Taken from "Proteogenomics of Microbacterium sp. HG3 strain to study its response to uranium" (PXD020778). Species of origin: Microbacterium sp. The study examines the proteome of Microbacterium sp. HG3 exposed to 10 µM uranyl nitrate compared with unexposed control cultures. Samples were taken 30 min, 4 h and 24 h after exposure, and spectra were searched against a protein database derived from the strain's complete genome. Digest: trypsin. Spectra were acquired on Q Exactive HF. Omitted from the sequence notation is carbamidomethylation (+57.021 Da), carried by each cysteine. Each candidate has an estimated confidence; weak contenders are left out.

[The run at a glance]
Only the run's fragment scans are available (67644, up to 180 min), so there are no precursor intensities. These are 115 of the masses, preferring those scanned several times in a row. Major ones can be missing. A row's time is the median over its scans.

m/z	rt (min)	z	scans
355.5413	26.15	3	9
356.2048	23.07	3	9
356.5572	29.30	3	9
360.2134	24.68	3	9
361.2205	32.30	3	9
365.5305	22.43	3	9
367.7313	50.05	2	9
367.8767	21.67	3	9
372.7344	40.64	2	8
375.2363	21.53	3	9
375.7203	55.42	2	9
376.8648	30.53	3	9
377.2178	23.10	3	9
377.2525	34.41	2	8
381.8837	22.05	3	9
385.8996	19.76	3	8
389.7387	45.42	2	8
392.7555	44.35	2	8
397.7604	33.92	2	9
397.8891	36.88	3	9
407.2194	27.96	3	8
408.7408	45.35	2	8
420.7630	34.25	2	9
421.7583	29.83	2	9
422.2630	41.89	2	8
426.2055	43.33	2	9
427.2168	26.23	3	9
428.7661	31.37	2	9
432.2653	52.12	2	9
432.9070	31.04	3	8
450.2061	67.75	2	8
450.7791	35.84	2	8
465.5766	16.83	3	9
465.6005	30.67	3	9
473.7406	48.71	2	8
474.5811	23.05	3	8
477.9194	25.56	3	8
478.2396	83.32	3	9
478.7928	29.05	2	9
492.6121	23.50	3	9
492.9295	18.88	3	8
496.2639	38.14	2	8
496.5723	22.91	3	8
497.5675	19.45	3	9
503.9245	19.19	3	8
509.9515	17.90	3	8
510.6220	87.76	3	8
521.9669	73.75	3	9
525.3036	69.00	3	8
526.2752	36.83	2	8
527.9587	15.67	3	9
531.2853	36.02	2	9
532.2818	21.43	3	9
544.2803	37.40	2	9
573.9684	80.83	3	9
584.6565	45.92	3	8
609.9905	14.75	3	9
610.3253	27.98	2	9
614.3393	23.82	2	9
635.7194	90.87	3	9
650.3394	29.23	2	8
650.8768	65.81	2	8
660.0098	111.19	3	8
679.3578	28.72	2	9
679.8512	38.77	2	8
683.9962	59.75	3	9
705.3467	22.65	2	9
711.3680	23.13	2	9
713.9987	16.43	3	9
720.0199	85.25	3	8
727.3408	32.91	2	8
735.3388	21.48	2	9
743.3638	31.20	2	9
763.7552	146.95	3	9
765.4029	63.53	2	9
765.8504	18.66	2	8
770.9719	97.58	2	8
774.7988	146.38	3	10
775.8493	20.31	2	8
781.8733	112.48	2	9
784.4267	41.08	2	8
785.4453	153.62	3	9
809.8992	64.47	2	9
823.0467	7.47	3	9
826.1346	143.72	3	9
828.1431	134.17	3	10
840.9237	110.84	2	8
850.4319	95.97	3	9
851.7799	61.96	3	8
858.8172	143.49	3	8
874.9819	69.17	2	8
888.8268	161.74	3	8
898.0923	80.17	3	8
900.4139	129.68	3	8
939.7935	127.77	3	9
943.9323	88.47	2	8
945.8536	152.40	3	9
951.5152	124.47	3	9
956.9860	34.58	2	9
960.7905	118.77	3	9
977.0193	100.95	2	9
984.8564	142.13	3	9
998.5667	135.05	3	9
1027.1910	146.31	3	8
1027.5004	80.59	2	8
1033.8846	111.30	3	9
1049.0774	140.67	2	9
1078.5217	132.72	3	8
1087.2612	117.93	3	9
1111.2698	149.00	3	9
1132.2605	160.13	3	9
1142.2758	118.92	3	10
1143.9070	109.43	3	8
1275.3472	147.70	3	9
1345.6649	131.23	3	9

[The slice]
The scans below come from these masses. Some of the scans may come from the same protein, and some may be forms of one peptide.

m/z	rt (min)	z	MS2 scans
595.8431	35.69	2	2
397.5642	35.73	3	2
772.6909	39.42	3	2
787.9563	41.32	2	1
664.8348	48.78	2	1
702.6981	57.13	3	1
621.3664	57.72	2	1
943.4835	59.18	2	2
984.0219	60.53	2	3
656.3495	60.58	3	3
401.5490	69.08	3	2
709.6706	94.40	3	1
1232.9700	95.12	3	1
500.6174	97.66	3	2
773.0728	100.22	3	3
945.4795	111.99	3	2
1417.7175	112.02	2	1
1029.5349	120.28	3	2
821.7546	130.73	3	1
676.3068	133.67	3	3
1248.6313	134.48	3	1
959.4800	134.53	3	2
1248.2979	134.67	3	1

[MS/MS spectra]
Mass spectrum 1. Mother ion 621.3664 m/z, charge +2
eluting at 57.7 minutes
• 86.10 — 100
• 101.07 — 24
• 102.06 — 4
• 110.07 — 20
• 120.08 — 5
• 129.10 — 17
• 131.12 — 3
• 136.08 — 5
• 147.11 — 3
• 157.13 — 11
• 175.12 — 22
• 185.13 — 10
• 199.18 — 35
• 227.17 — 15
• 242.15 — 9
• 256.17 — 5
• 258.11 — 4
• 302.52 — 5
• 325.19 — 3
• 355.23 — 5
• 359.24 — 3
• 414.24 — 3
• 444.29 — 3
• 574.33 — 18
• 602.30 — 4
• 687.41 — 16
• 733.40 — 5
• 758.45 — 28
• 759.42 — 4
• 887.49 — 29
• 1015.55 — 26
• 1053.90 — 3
Proposed peptide: ILQEALTNALR
Confidence: 0.50
Competing matches: ILQEALTNAIR (confidence 0.50)
Protein: histidine kinase (NS220_03590, A0A147F094, Microbacterium testaceum)
Annotation for the leading candidate:
  86.10 imm L/I
  101.07 imm Q
  102.06 imm E
  157.13 int. AL-CO
  175.12 y1
  185.13 int. AL
  199.18 a2
  227.17 b2
  242.15 int. LQ
  258.11 int. QE
  355.23 b3
  359.24 y3
  574.33 y5
  687.41 y6
  758.45 y7
  887.49 y8
  1015.55 y9

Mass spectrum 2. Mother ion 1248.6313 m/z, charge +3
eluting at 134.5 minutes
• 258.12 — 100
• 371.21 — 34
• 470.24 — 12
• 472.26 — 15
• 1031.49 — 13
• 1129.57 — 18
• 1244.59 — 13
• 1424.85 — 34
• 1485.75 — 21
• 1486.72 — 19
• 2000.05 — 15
Proposed peptide: AWLTPGSPLEADAFTVSPFLGVGALDGAFALAEEHGK picked at isotope +2
Confidence: 0.60
Annotation:
  258.12 b2
  371.21 b3
  470.24 y4
  472.26 b4
  1129.57 y11
  1244.59 y12
  1485.75 y15

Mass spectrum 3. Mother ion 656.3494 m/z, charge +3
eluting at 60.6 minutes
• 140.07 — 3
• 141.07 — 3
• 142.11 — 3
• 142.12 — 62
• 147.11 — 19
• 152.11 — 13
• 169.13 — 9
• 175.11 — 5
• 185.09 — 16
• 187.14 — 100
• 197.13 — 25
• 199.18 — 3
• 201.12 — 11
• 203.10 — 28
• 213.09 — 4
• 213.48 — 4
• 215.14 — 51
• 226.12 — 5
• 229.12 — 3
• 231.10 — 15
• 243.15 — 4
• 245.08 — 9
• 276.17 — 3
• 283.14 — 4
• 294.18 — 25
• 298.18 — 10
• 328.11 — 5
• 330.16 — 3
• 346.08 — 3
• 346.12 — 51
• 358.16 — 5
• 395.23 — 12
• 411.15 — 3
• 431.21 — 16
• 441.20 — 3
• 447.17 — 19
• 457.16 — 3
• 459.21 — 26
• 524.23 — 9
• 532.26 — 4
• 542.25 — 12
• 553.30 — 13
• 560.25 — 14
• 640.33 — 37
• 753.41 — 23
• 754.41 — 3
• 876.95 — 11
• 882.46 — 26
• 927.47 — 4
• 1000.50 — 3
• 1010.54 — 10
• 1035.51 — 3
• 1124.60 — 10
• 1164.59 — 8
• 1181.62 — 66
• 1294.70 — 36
Proposed peptide: ITTEDIIGNKEISGTTFK
Confidence: 0.99
Annotation:
  147.11 y1
  175.11 int. TT-CO
  185.09 int. TT-H2O
  187.14 a2
  197.13 b2-H2O
  201.12 int. IS
  203.10 int. TT
  213.09 int. TE-H2O
  215.14 b2
  229.12 int. DI
  231.10 int. TE
  243.15 int. NK
  245.08 int. ED
  294.18 y2
  298.18 b3-H2O
  328.11 int. TED-H2O
  330.16 int. EIS
  346.12 int. TED
  358.16 int. EDI
  395.23 y3
  447.17 int. TTED
  459.21 int. TEDI
  532.26 a5
  542.25 b5-H2O
  553.30 y5
  560.25 b5
  640.33 y6
  753.41 y7
  876.95 y16^2
  882.46 y8
  927.47 y17^2
  1010.54 y9
  1124.60 y10
  1164.59 y11-NH3
  1181.62 y11
  1294.70 y12

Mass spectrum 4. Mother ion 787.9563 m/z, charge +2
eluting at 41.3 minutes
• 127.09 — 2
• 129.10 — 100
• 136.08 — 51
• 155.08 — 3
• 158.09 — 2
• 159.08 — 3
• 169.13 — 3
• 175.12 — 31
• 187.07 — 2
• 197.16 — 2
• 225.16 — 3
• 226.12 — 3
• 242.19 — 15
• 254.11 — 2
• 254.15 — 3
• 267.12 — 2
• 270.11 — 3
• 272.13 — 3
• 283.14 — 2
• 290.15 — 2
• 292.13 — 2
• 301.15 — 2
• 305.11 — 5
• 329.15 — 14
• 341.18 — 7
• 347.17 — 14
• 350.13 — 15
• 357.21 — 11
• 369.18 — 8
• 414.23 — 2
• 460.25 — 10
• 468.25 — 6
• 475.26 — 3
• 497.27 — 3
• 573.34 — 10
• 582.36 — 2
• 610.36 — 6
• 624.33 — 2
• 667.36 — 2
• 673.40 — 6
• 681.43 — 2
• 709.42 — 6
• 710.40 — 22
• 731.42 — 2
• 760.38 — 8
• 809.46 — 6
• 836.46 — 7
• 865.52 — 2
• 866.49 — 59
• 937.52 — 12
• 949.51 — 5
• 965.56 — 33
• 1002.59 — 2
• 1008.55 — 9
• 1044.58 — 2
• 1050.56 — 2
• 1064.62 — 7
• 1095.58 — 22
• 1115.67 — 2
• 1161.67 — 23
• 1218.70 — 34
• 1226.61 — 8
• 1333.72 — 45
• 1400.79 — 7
Proposed peptide: LKDGPVVGVHLLGDR
Confidence: 0.99
Annotation:
  127.09 int. GP-CO
  155.08 int. GP
  158.09 y1-NH3
  175.12 y1
  225.16 b2-NH3
  242.19 b2
  254.15 int. GPV
  270.11 int. DGP
  290.15 y2
  301.15 int. KDG
  347.17 y3
  357.21 b3
  369.18 int. DGPV
  414.23 b4
  460.25 y4
  573.34 y5
  582.36 a6
  610.36 b6
  667.36 y13^2
  681.43 a7
  709.42 b7
  710.40 y6
  731.42 y14^2
  809.46 y7
  865.52 b9
  866.49 y8
  965.56 y9
  1064.62 y10
  1115.67 b11
  1161.67 y11
  1218.70 y12
  1333.72 y13
  1400.79 b14

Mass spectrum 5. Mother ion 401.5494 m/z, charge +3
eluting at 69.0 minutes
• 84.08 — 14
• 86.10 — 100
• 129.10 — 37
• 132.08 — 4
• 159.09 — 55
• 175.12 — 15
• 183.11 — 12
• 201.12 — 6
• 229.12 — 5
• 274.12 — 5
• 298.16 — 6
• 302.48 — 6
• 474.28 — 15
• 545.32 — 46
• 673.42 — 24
Proposed peptide: LDDWKAWLR
Confidence: 0.99
Protein: Peptidase M13 (NMQ05_16415, A0ACD4B510, Microbacterium maritypicum)
Annotation:
  84.08 imm K-NH3
  86.10 imm L/I
  159.09 imm W
  175.12 y1
  201.12 a2
  229.12 b2
  474.28 y3
  545.32 y4
  673.42 y5

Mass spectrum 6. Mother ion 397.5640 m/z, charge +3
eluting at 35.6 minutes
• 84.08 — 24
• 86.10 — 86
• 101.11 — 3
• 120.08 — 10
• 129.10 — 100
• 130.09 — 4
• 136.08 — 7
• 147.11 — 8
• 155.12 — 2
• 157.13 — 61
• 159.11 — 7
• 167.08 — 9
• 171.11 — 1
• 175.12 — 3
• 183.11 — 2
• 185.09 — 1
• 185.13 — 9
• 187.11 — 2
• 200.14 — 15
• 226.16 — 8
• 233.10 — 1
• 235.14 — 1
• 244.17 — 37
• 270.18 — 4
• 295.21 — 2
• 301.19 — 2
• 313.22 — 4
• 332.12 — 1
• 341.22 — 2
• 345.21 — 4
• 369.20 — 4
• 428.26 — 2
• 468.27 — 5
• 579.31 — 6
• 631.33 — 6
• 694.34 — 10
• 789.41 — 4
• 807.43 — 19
Proposed peptide: ALAKLDSFTPK
Confidence: 0.99
Protein: Peptidase M13 (NMQ05_16415, A0ACD4B510, Microbacterium maritypicum)
Annotation:
  84.08 imm K-NH3
  86.10 imm L/I
  101.11 imm K
  120.08 imm F
  129.10 y1-H2O
  130.09 y1-NH3
  147.11 y1
  157.13 a2
  185.13 b2
  200.14 int. AK
  226.16 y2-H2O
  244.17 y2
  313.22 int. LAK
  345.21 y3
  468.27 y8^2
  579.31 y5
  694.34 y6
  789.41 y7-H2O
  807.43 y7

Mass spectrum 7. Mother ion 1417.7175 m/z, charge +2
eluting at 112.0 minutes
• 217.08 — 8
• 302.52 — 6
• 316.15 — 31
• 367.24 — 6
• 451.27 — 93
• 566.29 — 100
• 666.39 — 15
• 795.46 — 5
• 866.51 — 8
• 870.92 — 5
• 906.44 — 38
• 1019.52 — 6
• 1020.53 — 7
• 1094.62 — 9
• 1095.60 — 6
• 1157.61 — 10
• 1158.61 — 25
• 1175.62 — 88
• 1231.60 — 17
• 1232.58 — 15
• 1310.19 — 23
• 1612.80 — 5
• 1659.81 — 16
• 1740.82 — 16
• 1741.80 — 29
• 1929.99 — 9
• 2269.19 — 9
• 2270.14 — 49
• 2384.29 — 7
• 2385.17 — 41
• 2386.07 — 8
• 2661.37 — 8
Proposed peptide: TDVLPVGLALDEFSSDIRPQDDLYR
Confidence: 0.90
Protein: Peptidase M13 (NMQ05_16415, A0ACD4B510, Microbacterium maritypicum)
Annotation:
  217.08 b2
  316.15 b3
  451.27 y3
  566.29 y4
  795.46 b8
  866.51 b9
  870.92 y14^2
  906.44 y7
  1094.62 b11
  1157.61 y9-H2O
  1175.62 y9
  1659.81 b16
  1740.82 y14

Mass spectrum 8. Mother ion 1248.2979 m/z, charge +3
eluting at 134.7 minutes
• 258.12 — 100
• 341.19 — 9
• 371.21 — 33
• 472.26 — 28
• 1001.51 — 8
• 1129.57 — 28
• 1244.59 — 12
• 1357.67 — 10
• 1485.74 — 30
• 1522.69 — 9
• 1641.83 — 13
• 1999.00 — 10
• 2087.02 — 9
Proposed peptide: AWLTPGSPLEADAFTVSPFLGVGALDGAFALAEEHGK picked at isotope +1
Confidence: 0.90
Annotation:
  258.12 b2
  341.19 y3
  371.21 b3
  472.26 b4
  1001.51 y9
  1129.57 y11
  1244.59 y12
  1357.67 y13
  1485.74 y15
  1641.83 y17

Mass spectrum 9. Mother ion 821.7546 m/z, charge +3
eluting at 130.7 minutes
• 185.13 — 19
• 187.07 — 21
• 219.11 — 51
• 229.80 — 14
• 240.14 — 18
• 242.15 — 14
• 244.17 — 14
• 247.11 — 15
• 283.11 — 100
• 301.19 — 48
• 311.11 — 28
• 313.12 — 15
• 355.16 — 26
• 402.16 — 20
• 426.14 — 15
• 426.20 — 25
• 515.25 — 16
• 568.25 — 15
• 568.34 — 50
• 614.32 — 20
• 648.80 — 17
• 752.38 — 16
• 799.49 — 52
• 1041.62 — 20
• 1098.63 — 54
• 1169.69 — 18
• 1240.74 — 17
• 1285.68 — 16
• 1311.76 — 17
Proposed peptide: M[Oxidation]YDGIVQELIDEFGRLPGIGPK
Confidence: 0.90
Protein: Recombination mediator RecR (recR, A0ACD4B3I4, Microbacterium maritypicum)
Annotation:
  244.17 y2
  247.11 b2-CH4SO
  283.11 a2
  301.19 y3
  311.11 b2
  426.14 b3
  568.34 y6
  1041.62 y10
  1285.68 y12
Probable second peptide in the scan: DASGALVPAADALAAAGIEPLTLVEK, 3+, precursor 821.78. Ions: b2 187.07, b5 402.16, b7 614.32, y7 799.49, y10 1098.63

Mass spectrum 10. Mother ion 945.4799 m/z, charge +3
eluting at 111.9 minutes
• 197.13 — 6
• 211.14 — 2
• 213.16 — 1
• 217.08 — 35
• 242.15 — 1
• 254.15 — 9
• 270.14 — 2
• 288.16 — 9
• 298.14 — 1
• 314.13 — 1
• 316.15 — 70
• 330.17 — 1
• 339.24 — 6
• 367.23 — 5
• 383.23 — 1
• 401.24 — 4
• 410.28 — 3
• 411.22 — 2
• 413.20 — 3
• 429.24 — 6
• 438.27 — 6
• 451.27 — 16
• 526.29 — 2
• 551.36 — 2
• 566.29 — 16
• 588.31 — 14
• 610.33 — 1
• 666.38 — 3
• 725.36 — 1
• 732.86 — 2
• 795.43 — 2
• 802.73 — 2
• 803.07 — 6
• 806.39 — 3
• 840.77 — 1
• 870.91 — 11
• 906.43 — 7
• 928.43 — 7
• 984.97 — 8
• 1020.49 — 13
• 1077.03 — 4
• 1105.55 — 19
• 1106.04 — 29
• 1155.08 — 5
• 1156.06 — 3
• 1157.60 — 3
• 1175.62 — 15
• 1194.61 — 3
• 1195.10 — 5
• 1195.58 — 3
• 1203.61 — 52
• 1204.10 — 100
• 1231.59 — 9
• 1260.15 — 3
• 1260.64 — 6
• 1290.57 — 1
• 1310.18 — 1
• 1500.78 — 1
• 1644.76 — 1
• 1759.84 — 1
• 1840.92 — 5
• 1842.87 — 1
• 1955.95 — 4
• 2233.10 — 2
Same neutral mass as scan 7, at another charge and at about the same time. Recurring here: that scan's b2, b3, y3, y4, y7, y9 and y14^2.
Proposed peptide: TDVLPVGLALDEFSSDIRPQDDLYR
Confidence: 0.99
Protein: Peptidase M13 (NMQ05_16415, A0ACD4B510, Microbacterium maritypicum)
Annotation:
  197.13 int. PV
  211.14 int. LP
  213.16 int. VL
  217.08 b2
  242.15 int. GLA
  254.15 int. PVG
  288.16 a3
  298.14 b3-H2O
  316.15 b3
  367.23 int. LPVG
  401.24 a4
  411.22 b4-H2O
  429.24 b4
  438.27 int. PVGLA
  451.27 y3
  526.29 b5
  551.36 int. PVGLAL
  566.29 y4
  588.31 y9^2
  732.86 y12^2
  806.39 y13^2
  870.91 y14^2
  906.43 y7
  928.43 y15^2
  984.97 y16^2
  1020.49 y17^2
  1077.03 y18^2
  1105.55 y19^2
  1106.04 y19^2 13C
  1155.08 y20^2
  1157.60 y9-H2O
  1175.62 y9
  1195.10 y21-NH3^2
  1203.61 y21^2
  1260.15 y22^2
  1260.64 y22^2 13C

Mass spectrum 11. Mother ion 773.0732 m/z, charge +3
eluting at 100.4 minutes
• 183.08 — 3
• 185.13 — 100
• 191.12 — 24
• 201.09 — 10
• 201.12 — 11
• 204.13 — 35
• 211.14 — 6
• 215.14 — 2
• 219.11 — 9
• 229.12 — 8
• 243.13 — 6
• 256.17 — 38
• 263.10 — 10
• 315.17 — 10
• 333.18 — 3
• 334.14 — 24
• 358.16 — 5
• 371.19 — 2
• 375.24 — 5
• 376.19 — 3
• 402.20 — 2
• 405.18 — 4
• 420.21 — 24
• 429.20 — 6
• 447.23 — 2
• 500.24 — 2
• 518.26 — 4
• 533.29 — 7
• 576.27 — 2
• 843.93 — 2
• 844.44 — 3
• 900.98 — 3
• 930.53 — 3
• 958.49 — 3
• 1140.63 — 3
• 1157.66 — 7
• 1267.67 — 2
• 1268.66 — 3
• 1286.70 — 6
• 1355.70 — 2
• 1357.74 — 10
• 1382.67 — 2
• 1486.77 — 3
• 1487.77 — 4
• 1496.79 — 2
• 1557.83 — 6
Proposed peptide: LAAFDLEAEAENLRLQISEGK
Confidence: 0.99
Annotation:
  183.08 int. EA-H2O
  185.13 b2
  191.12 int. AF-CO
  201.09 int. EA
  201.12 int. IS
  204.13 y2
  215.14 int. LE-CO
  219.11 int. AF
  229.12 int. DL
  243.13 int. LE
  256.17 b3
  263.10 int. FD
  315.17 y3-H2O
  333.18 y3
  334.14 int. AFD
  358.16 int. DLE
  376.19 int. FDL
  402.20 y4-H2O
  405.18 int. AAFD
  420.21 y4
  429.20 int. DLEA
  447.23 int. AFDL
  500.24 b5-H2O
  518.26 b5
  533.29 y5
  843.93 y15^2
  844.44 y15^2 13C
  930.53 y8
  1140.63 y10-NH3
  1157.66 y10
  1286.70 y11
  1357.74 y12
  1486.77 y13
  1487.77 y13 13C
  1557.83 y14

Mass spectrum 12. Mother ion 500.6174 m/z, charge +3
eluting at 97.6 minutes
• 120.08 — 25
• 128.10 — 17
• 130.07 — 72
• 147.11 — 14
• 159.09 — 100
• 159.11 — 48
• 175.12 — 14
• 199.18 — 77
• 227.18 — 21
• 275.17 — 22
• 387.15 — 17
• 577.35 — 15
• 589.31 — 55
Proposed peptide: LLLSWAQVWQQK
Confidence: 0.90
Protein: Peptidase M13 (NMQ05_16415, A0ACD4B510, Microbacterium maritypicum)
Annotation:
  147.11 y1
  159.09 imm W
  199.18 a2
  227.18 b2
  275.17 y2
  589.31 y4

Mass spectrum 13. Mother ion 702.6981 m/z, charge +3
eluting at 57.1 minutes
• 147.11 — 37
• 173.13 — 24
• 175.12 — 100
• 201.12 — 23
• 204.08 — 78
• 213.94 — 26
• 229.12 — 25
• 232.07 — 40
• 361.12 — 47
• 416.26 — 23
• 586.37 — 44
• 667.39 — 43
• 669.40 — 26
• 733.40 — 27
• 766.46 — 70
Proposed peptide: QRPTAIVYDNDVM[Oxidation]AVAGLR picked at isotope +1
Confidence: 0.80
Competing matches: QRPTAIVYDN[Deamidated]DVM[Oxidation]AVAGLR (confidence 0.10)
Annotation for the leading candidate:
  175.12 y1
  416.26 y4
  586.37 y6
  667.39 b6
  669.40 y7-CH4SO
  733.40 y7
  766.46 b7

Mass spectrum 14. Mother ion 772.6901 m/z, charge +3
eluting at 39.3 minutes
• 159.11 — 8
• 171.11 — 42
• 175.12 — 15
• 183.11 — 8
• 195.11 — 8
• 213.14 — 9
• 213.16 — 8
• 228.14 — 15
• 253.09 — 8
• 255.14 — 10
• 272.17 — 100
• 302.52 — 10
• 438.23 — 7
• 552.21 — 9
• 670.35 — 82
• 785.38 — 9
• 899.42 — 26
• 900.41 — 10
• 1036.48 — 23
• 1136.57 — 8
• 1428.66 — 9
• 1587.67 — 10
Proposed peptide: LGGSSVEVCYEVHNDPTAEPR
Confidence: 0.90
Annotation:
  171.11 b2
  175.12 y1
  228.14 b3
  255.14 y2-NH3
  272.17 y2
  552.21 int. EVCY
  670.35 y6
  785.38 y7
  899.42 y8
  1036.48 y9
  1587.67 y13

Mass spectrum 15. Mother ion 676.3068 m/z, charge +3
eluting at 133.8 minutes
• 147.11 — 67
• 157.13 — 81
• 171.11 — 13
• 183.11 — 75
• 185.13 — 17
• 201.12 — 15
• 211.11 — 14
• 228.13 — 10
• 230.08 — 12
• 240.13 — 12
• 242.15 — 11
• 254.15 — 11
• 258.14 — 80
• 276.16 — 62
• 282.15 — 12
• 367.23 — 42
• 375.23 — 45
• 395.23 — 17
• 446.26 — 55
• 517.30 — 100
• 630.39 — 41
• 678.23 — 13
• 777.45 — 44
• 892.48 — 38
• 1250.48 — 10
Proposed peptide: no peptide assigned

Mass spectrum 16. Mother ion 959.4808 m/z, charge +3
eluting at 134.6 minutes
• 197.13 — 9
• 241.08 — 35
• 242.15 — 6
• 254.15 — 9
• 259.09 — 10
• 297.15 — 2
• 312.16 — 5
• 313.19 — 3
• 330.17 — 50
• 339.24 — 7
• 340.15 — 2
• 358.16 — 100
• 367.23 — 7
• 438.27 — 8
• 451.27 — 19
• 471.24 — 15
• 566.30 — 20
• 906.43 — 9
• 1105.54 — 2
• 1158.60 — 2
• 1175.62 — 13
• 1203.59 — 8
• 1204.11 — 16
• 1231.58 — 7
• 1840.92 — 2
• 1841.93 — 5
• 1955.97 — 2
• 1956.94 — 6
Relative to scan 7, this peptide measures about 42.00 Da heavier. The peaks in common include that scan's y3, y4, y7 and y9.
Proposed peptide: [Acetyl]-TDVLPVGLALDEFSSDIRPQDDLYR
Confidence: 0.90
Protein: Peptidase M13 (NMQ05_16415, A0ACD4B510, Microbacterium maritypicum)
Annotation:
  197.13 int. PV
  241.08 b2-H2O
  242.15 int. GLA
  254.15 int. PVG
  259.09 b2
  330.17 a3
  340.15 b3-H2O
  358.16 b3
  367.23 int. LPVG
  438.27 int. PVGLA
  451.27 y3
  471.24 b4
  566.30 y4
  906.43 y7
  1105.54 y19^2
  1158.60 y9-NH3
  1175.62 y9
  1203.59 y21^2
  1204.11 y21^2 13C

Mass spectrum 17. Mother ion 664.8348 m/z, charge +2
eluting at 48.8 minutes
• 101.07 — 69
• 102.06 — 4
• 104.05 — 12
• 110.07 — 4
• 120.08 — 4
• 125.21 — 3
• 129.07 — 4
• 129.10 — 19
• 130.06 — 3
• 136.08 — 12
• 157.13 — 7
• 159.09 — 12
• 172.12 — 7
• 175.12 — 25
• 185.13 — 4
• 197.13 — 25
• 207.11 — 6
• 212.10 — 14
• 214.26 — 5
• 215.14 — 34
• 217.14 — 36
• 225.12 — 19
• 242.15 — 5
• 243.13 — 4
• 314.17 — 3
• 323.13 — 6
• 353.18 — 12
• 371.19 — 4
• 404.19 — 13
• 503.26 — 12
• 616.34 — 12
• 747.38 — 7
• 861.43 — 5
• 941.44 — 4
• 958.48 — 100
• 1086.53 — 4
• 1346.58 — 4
Proposed peptide: ELQPNMLVNDR
Confidence: 0.99
Protein: Alpha-L-fucosidase (NMQ05_10110, A0ACD4B1I8, Microbacterium maritypicum)
Annotation:
  101.07 imm Q
  102.06 a1
  104.05 imm M
  175.12 y1
  212.10 int. PN
  215.14 a2
  225.12 b2-H2O
  242.15 int. LQ
  243.13 b2
  353.18 b3-H2O
  371.19 b3
  404.19 y3
  503.26 y4
  616.34 y5
  747.38 y6
  861.43 y7
  941.44 y8-NH3
  958.48 y8
  1086.53 y9

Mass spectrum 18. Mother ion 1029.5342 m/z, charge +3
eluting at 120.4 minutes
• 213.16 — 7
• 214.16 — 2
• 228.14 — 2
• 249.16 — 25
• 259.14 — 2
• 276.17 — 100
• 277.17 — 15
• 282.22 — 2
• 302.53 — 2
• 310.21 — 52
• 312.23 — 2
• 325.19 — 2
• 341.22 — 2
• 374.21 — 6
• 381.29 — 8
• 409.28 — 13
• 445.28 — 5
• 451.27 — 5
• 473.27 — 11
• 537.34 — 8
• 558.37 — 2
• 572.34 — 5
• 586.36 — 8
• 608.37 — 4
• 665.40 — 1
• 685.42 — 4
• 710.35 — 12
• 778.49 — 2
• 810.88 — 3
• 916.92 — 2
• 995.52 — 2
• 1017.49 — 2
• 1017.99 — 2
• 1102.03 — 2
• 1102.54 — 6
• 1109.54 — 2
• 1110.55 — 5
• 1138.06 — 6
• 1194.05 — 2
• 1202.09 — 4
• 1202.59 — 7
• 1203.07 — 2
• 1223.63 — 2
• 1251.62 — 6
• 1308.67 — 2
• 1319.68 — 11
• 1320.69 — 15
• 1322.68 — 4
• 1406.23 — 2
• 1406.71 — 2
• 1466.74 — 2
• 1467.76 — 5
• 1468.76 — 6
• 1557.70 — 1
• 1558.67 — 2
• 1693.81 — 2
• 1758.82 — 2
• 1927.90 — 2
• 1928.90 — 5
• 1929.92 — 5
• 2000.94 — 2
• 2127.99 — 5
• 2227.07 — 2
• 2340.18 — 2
Proposed peptide: YLPVLVQAGLSLPDESYFRLDTFADTR
Confidence: 0.90
Protein: Peptidase M13 (NMQ05_16415, A0ACD4B510, Microbacterium maritypicum)
Annotation:
  213.16 int. VL
  228.14 int. VQ
  249.16 a2
  259.14 b2-H2O
  276.17 y2
  310.21 int. LPV
  312.23 int. VLV
  341.22 int. LVQ
  374.21 b3
  409.28 int. PVLV
  445.28 a4
  473.27 b4
  537.34 int. PVLVQ
  586.36 b5
  608.37 int. PVLVQA
  685.42 b6
  710.35 y6
  810.88 y13^2
  916.92 y15^2
  1102.03 y19^2
  1223.63 y10-H2O
  1406.23 b25^2
  1927.90 y16-H2O
  1928.90 y16-NH3
  2127.99 y18-H2O

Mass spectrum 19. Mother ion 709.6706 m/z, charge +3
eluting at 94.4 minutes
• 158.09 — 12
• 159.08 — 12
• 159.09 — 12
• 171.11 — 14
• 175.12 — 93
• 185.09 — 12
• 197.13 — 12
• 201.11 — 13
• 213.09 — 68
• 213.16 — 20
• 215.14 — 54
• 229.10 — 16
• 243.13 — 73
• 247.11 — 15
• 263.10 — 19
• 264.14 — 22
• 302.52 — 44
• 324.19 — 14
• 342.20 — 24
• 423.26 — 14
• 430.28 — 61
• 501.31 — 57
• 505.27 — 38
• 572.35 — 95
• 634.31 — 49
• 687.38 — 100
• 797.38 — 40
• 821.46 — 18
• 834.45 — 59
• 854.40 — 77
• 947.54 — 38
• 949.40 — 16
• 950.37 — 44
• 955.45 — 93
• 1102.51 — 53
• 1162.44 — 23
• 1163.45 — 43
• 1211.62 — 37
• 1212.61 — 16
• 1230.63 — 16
Proposed peptide: QYFEHFDPDLFDAAALAR picked at isotope +1
Confidence: 0.90
Protein: Alpha-L-fucosidase (NMQ05_10110, A0ACD4B1I8, Microbacterium maritypicum)
Annotation:
  158.09 y1-NH3
  175.12 y1
  185.09 int. DP-CO
  213.09 int. DP
  263.10 int. FD
  264.14 a2
  430.28 y4
  501.31 y5
  572.35 y6
  687.38 y7
  834.45 y8
  947.54 y9
  949.40 b7-H2O
  950.37 b7-NH3
  1162.44 b9-NH3
  1163.45 b9-NH3 13C

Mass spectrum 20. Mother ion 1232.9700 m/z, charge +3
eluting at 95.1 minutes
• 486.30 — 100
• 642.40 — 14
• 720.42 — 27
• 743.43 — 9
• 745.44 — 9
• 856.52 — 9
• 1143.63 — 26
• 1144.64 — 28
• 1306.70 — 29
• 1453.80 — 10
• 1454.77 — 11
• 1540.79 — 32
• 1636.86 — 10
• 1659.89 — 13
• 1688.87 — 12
Proposed peptide: AKAVHAAAPYLTDDLVQENFSFYGTELTGVPTIR picked at isotope +2
Confidence: 0.85
Protein: Peptidase M13 (NMQ05_16415, A0ACD4B510, Microbacterium maritypicum)
Annotation:
  486.30 y4
  642.40 y6
  720.42 b8
  743.43 y7
  856.52 y8
  1143.63 y11
  1144.64 y11 13C
  1306.70 y12
  1453.80 y13
  1540.79 y14
  1636.86 b16

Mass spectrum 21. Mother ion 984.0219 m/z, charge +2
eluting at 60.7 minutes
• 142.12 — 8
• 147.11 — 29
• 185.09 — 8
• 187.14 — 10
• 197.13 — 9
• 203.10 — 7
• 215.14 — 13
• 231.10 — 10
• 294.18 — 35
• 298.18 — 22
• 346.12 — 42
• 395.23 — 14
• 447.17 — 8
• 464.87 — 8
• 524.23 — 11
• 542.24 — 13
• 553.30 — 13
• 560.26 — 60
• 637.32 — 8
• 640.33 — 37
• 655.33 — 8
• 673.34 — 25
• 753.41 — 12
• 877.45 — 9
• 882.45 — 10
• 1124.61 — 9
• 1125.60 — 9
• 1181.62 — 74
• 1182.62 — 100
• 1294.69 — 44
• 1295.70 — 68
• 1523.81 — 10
The same neutral mass as scan 3, in a different charge state and at about the same time. The peaks in common include scan 3's y3, y5, y6, y7, y8, y10, y11 and y12.
Proposed peptide: ITTEDIIGNKEISGTTFK
Confidence: 0.99
Annotation:
  147.11 y1
  185.09 int. TT-H2O
  187.14 a2
  197.13 b2-H2O
  203.10 int. TT
  215.14 b2
  231.10 int. TE
  294.18 y2
  298.18 b3-H2O
  346.12 int. TED
  395.23 y3
  447.17 int. TTED
  542.24 b5-H2O
  553.30 y5
  560.26 b5
  640.33 y6
  655.33 b6-H2O
  673.34 b6
  753.41 y7
  882.45 y8
  1124.61 y10
  1181.62 y11
  1182.62 y11 13C
  1294.69 y12
  1295.70 y12 13C

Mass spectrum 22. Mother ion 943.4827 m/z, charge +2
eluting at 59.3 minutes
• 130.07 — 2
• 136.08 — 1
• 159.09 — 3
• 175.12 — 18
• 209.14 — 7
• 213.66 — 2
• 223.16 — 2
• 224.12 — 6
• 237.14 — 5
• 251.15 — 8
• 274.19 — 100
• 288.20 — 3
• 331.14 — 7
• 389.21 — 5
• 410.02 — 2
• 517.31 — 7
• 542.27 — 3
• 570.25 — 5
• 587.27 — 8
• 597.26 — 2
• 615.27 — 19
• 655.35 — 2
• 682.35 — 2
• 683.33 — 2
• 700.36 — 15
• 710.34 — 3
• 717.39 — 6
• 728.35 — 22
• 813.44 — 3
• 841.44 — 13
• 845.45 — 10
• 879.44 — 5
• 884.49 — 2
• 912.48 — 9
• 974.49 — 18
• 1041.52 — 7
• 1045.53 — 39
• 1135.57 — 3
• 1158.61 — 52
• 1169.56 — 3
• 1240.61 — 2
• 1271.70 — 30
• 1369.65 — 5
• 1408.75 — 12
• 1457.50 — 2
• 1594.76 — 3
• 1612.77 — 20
Proposed peptide: WGSFHLLAEQAEKDVR
Confidence: 0.98
Protein: Peptidase M13 (NMQ05_16415, A0ACD4B510, Microbacterium maritypicum)
Annotation:
  159.09 imm W
  175.12 y1
  223.16 int. HL-CO
  251.15 int. HL
  274.19 y2
  331.14 b3
  389.21 y3
  517.31 y4
  587.27 a5
  597.26 b5-H2O
  615.27 b5
  700.36 y6-NH3
  710.34 b6-H2O
  717.39 y6
  728.35 b6
  813.44 a7
  841.44 b7
  845.45 y7
  912.48 b8
  974.49 y8
  1041.52 b9
  1045.53 y9
  1158.61 y10
  1240.61 b11
  1271.70 y11
  1369.65 b12
  1408.75 y12
  1594.76 b14-H2O
  1612.77 b14

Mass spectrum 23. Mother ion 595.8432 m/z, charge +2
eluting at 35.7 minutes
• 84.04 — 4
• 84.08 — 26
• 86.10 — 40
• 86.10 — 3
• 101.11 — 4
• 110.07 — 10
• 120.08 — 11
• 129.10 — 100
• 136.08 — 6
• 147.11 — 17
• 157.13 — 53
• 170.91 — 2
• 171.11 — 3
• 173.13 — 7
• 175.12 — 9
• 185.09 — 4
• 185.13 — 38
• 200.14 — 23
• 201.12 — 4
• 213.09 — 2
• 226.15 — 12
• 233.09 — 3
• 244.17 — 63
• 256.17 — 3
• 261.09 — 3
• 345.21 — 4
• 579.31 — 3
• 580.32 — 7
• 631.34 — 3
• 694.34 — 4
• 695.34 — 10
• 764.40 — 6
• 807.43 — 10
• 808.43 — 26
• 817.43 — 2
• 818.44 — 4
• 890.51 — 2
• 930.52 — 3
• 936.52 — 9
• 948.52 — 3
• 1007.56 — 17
Same neutral mass as scan 6, at another charge and at about the same time. Recurring here: scan 6's b2, y1, y2, y3, y5, y6 and y7.
Proposed peptide: ALAKLDSFTPK
Confidence: 0.99
Protein: Peptidase M13 (NMQ05_16415, A0ACD4B510, Microbacterium maritypicum)
Annotation:
  84.08 imm K-NH3
  86.10 imm L/I
  101.11 imm K
  120.08 imm F
  129.10 y1-H2O
  147.11 y1
  157.13 a2
  185.13 b2
  200.14 int. AK
  226.15 y2-H2O
  244.17 y2
  256.17 b3
  345.21 y3
  579.31 y5
  694.34 y6
  807.43 y7

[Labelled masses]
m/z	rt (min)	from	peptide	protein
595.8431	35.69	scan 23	ALAKLDSFTPK	Peptidase M13 (A0ACD4B510)
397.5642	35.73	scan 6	ALAKLDSFTPK	Peptidase M13 (A0ACD4B510)
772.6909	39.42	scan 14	LGGSSVEVCYEVHNDPTAEPR	-
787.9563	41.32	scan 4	LKDGPVVGVHLLGDR	-
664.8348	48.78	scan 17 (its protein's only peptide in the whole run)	ELQPNMLVNDR	Alpha-L-fucosidase (A0ACD4B1I8) (rests on one peptide)
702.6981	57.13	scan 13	QRPTAIVYDNDVM[Oxidation]AVAGLR picked at isotope +1 (uncertain)	-
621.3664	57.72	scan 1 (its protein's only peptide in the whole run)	ILQEALTNALR (I or L uncertain)	histidine kinase (A0A147F094) (rests on one peptide)
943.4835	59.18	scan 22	WGSFHLLAEQAEKDVR	Peptidase M13 (A0ACD4B510)
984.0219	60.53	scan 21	ITTEDIIGNKEISGTTFK	-
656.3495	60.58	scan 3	ITTEDIIGNKEISGTTFK	-
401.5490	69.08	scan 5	LDDWKAWLR	Peptidase M13 (A0ACD4B510)
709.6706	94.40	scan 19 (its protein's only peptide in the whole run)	QYFEHFDPDLFDAAALAR picked at isotope +1	Alpha-L-fucosidase (A0ACD4B1I8) (rests on one peptide)
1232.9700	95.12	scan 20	AKAVHAAAPYLTDDLVQENFSFYGTELTGVPTIR picked at isotope +2	Peptidase M13 (A0ACD4B510)
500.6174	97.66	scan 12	LLLSWAQVWQQK	Peptidase M13 (A0ACD4B510)
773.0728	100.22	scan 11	LAAFDLEAEAENLRLQISEGK	-
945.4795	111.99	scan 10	TDVLPVGLALDEFSSDIRPQDDLYR	Peptidase M13 (A0ACD4B510)
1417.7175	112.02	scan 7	TDVLPVGLALDEFSSDIRPQDDLYR	Peptidase M13 (A0ACD4B510)
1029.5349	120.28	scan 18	YLPVLVQAGLSLPDESYFRLDTFADTR	Peptidase M13 (A0ACD4B510)
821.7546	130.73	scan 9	M[Oxidation]YDGIVQELIDEFGRLPGIGPK	recR
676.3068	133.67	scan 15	not assigned	-
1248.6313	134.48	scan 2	AWLTPGSPLEADAFTVSPFLGVGALDGAFALAEEHGK picked at isotope +2 (uncertain)	-
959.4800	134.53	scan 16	[Acetyl]-TDVLPVGLALDEFSSDIRPQDDLYR	Peptidase M13 (A0ACD4B510)
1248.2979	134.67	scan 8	AWLTPGSPLEADAFTVSPFLGVGALDGAFALAEEHGK picked at isotope +1	-

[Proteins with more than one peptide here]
- Scans 5, 6, 7, 10, 12, 16, 18, 20, 22 and 23: 7 peptides of Peptidase M13 (NMQ05_16415, A0ACD4B510, Microbacterium maritypicum). These scans cover residues 2-26, 45-60, 145-171, 275-317, 381-391 and 588-599 of its 654 residues.
- Scans 17 and 19: 2 peptides of Alpha-L-fucosidase (NMQ05_10110, A0ACD4B1I8, Microbacterium maritypicum). These scans cover residues 42-59 and 207-217 of its 421 residues.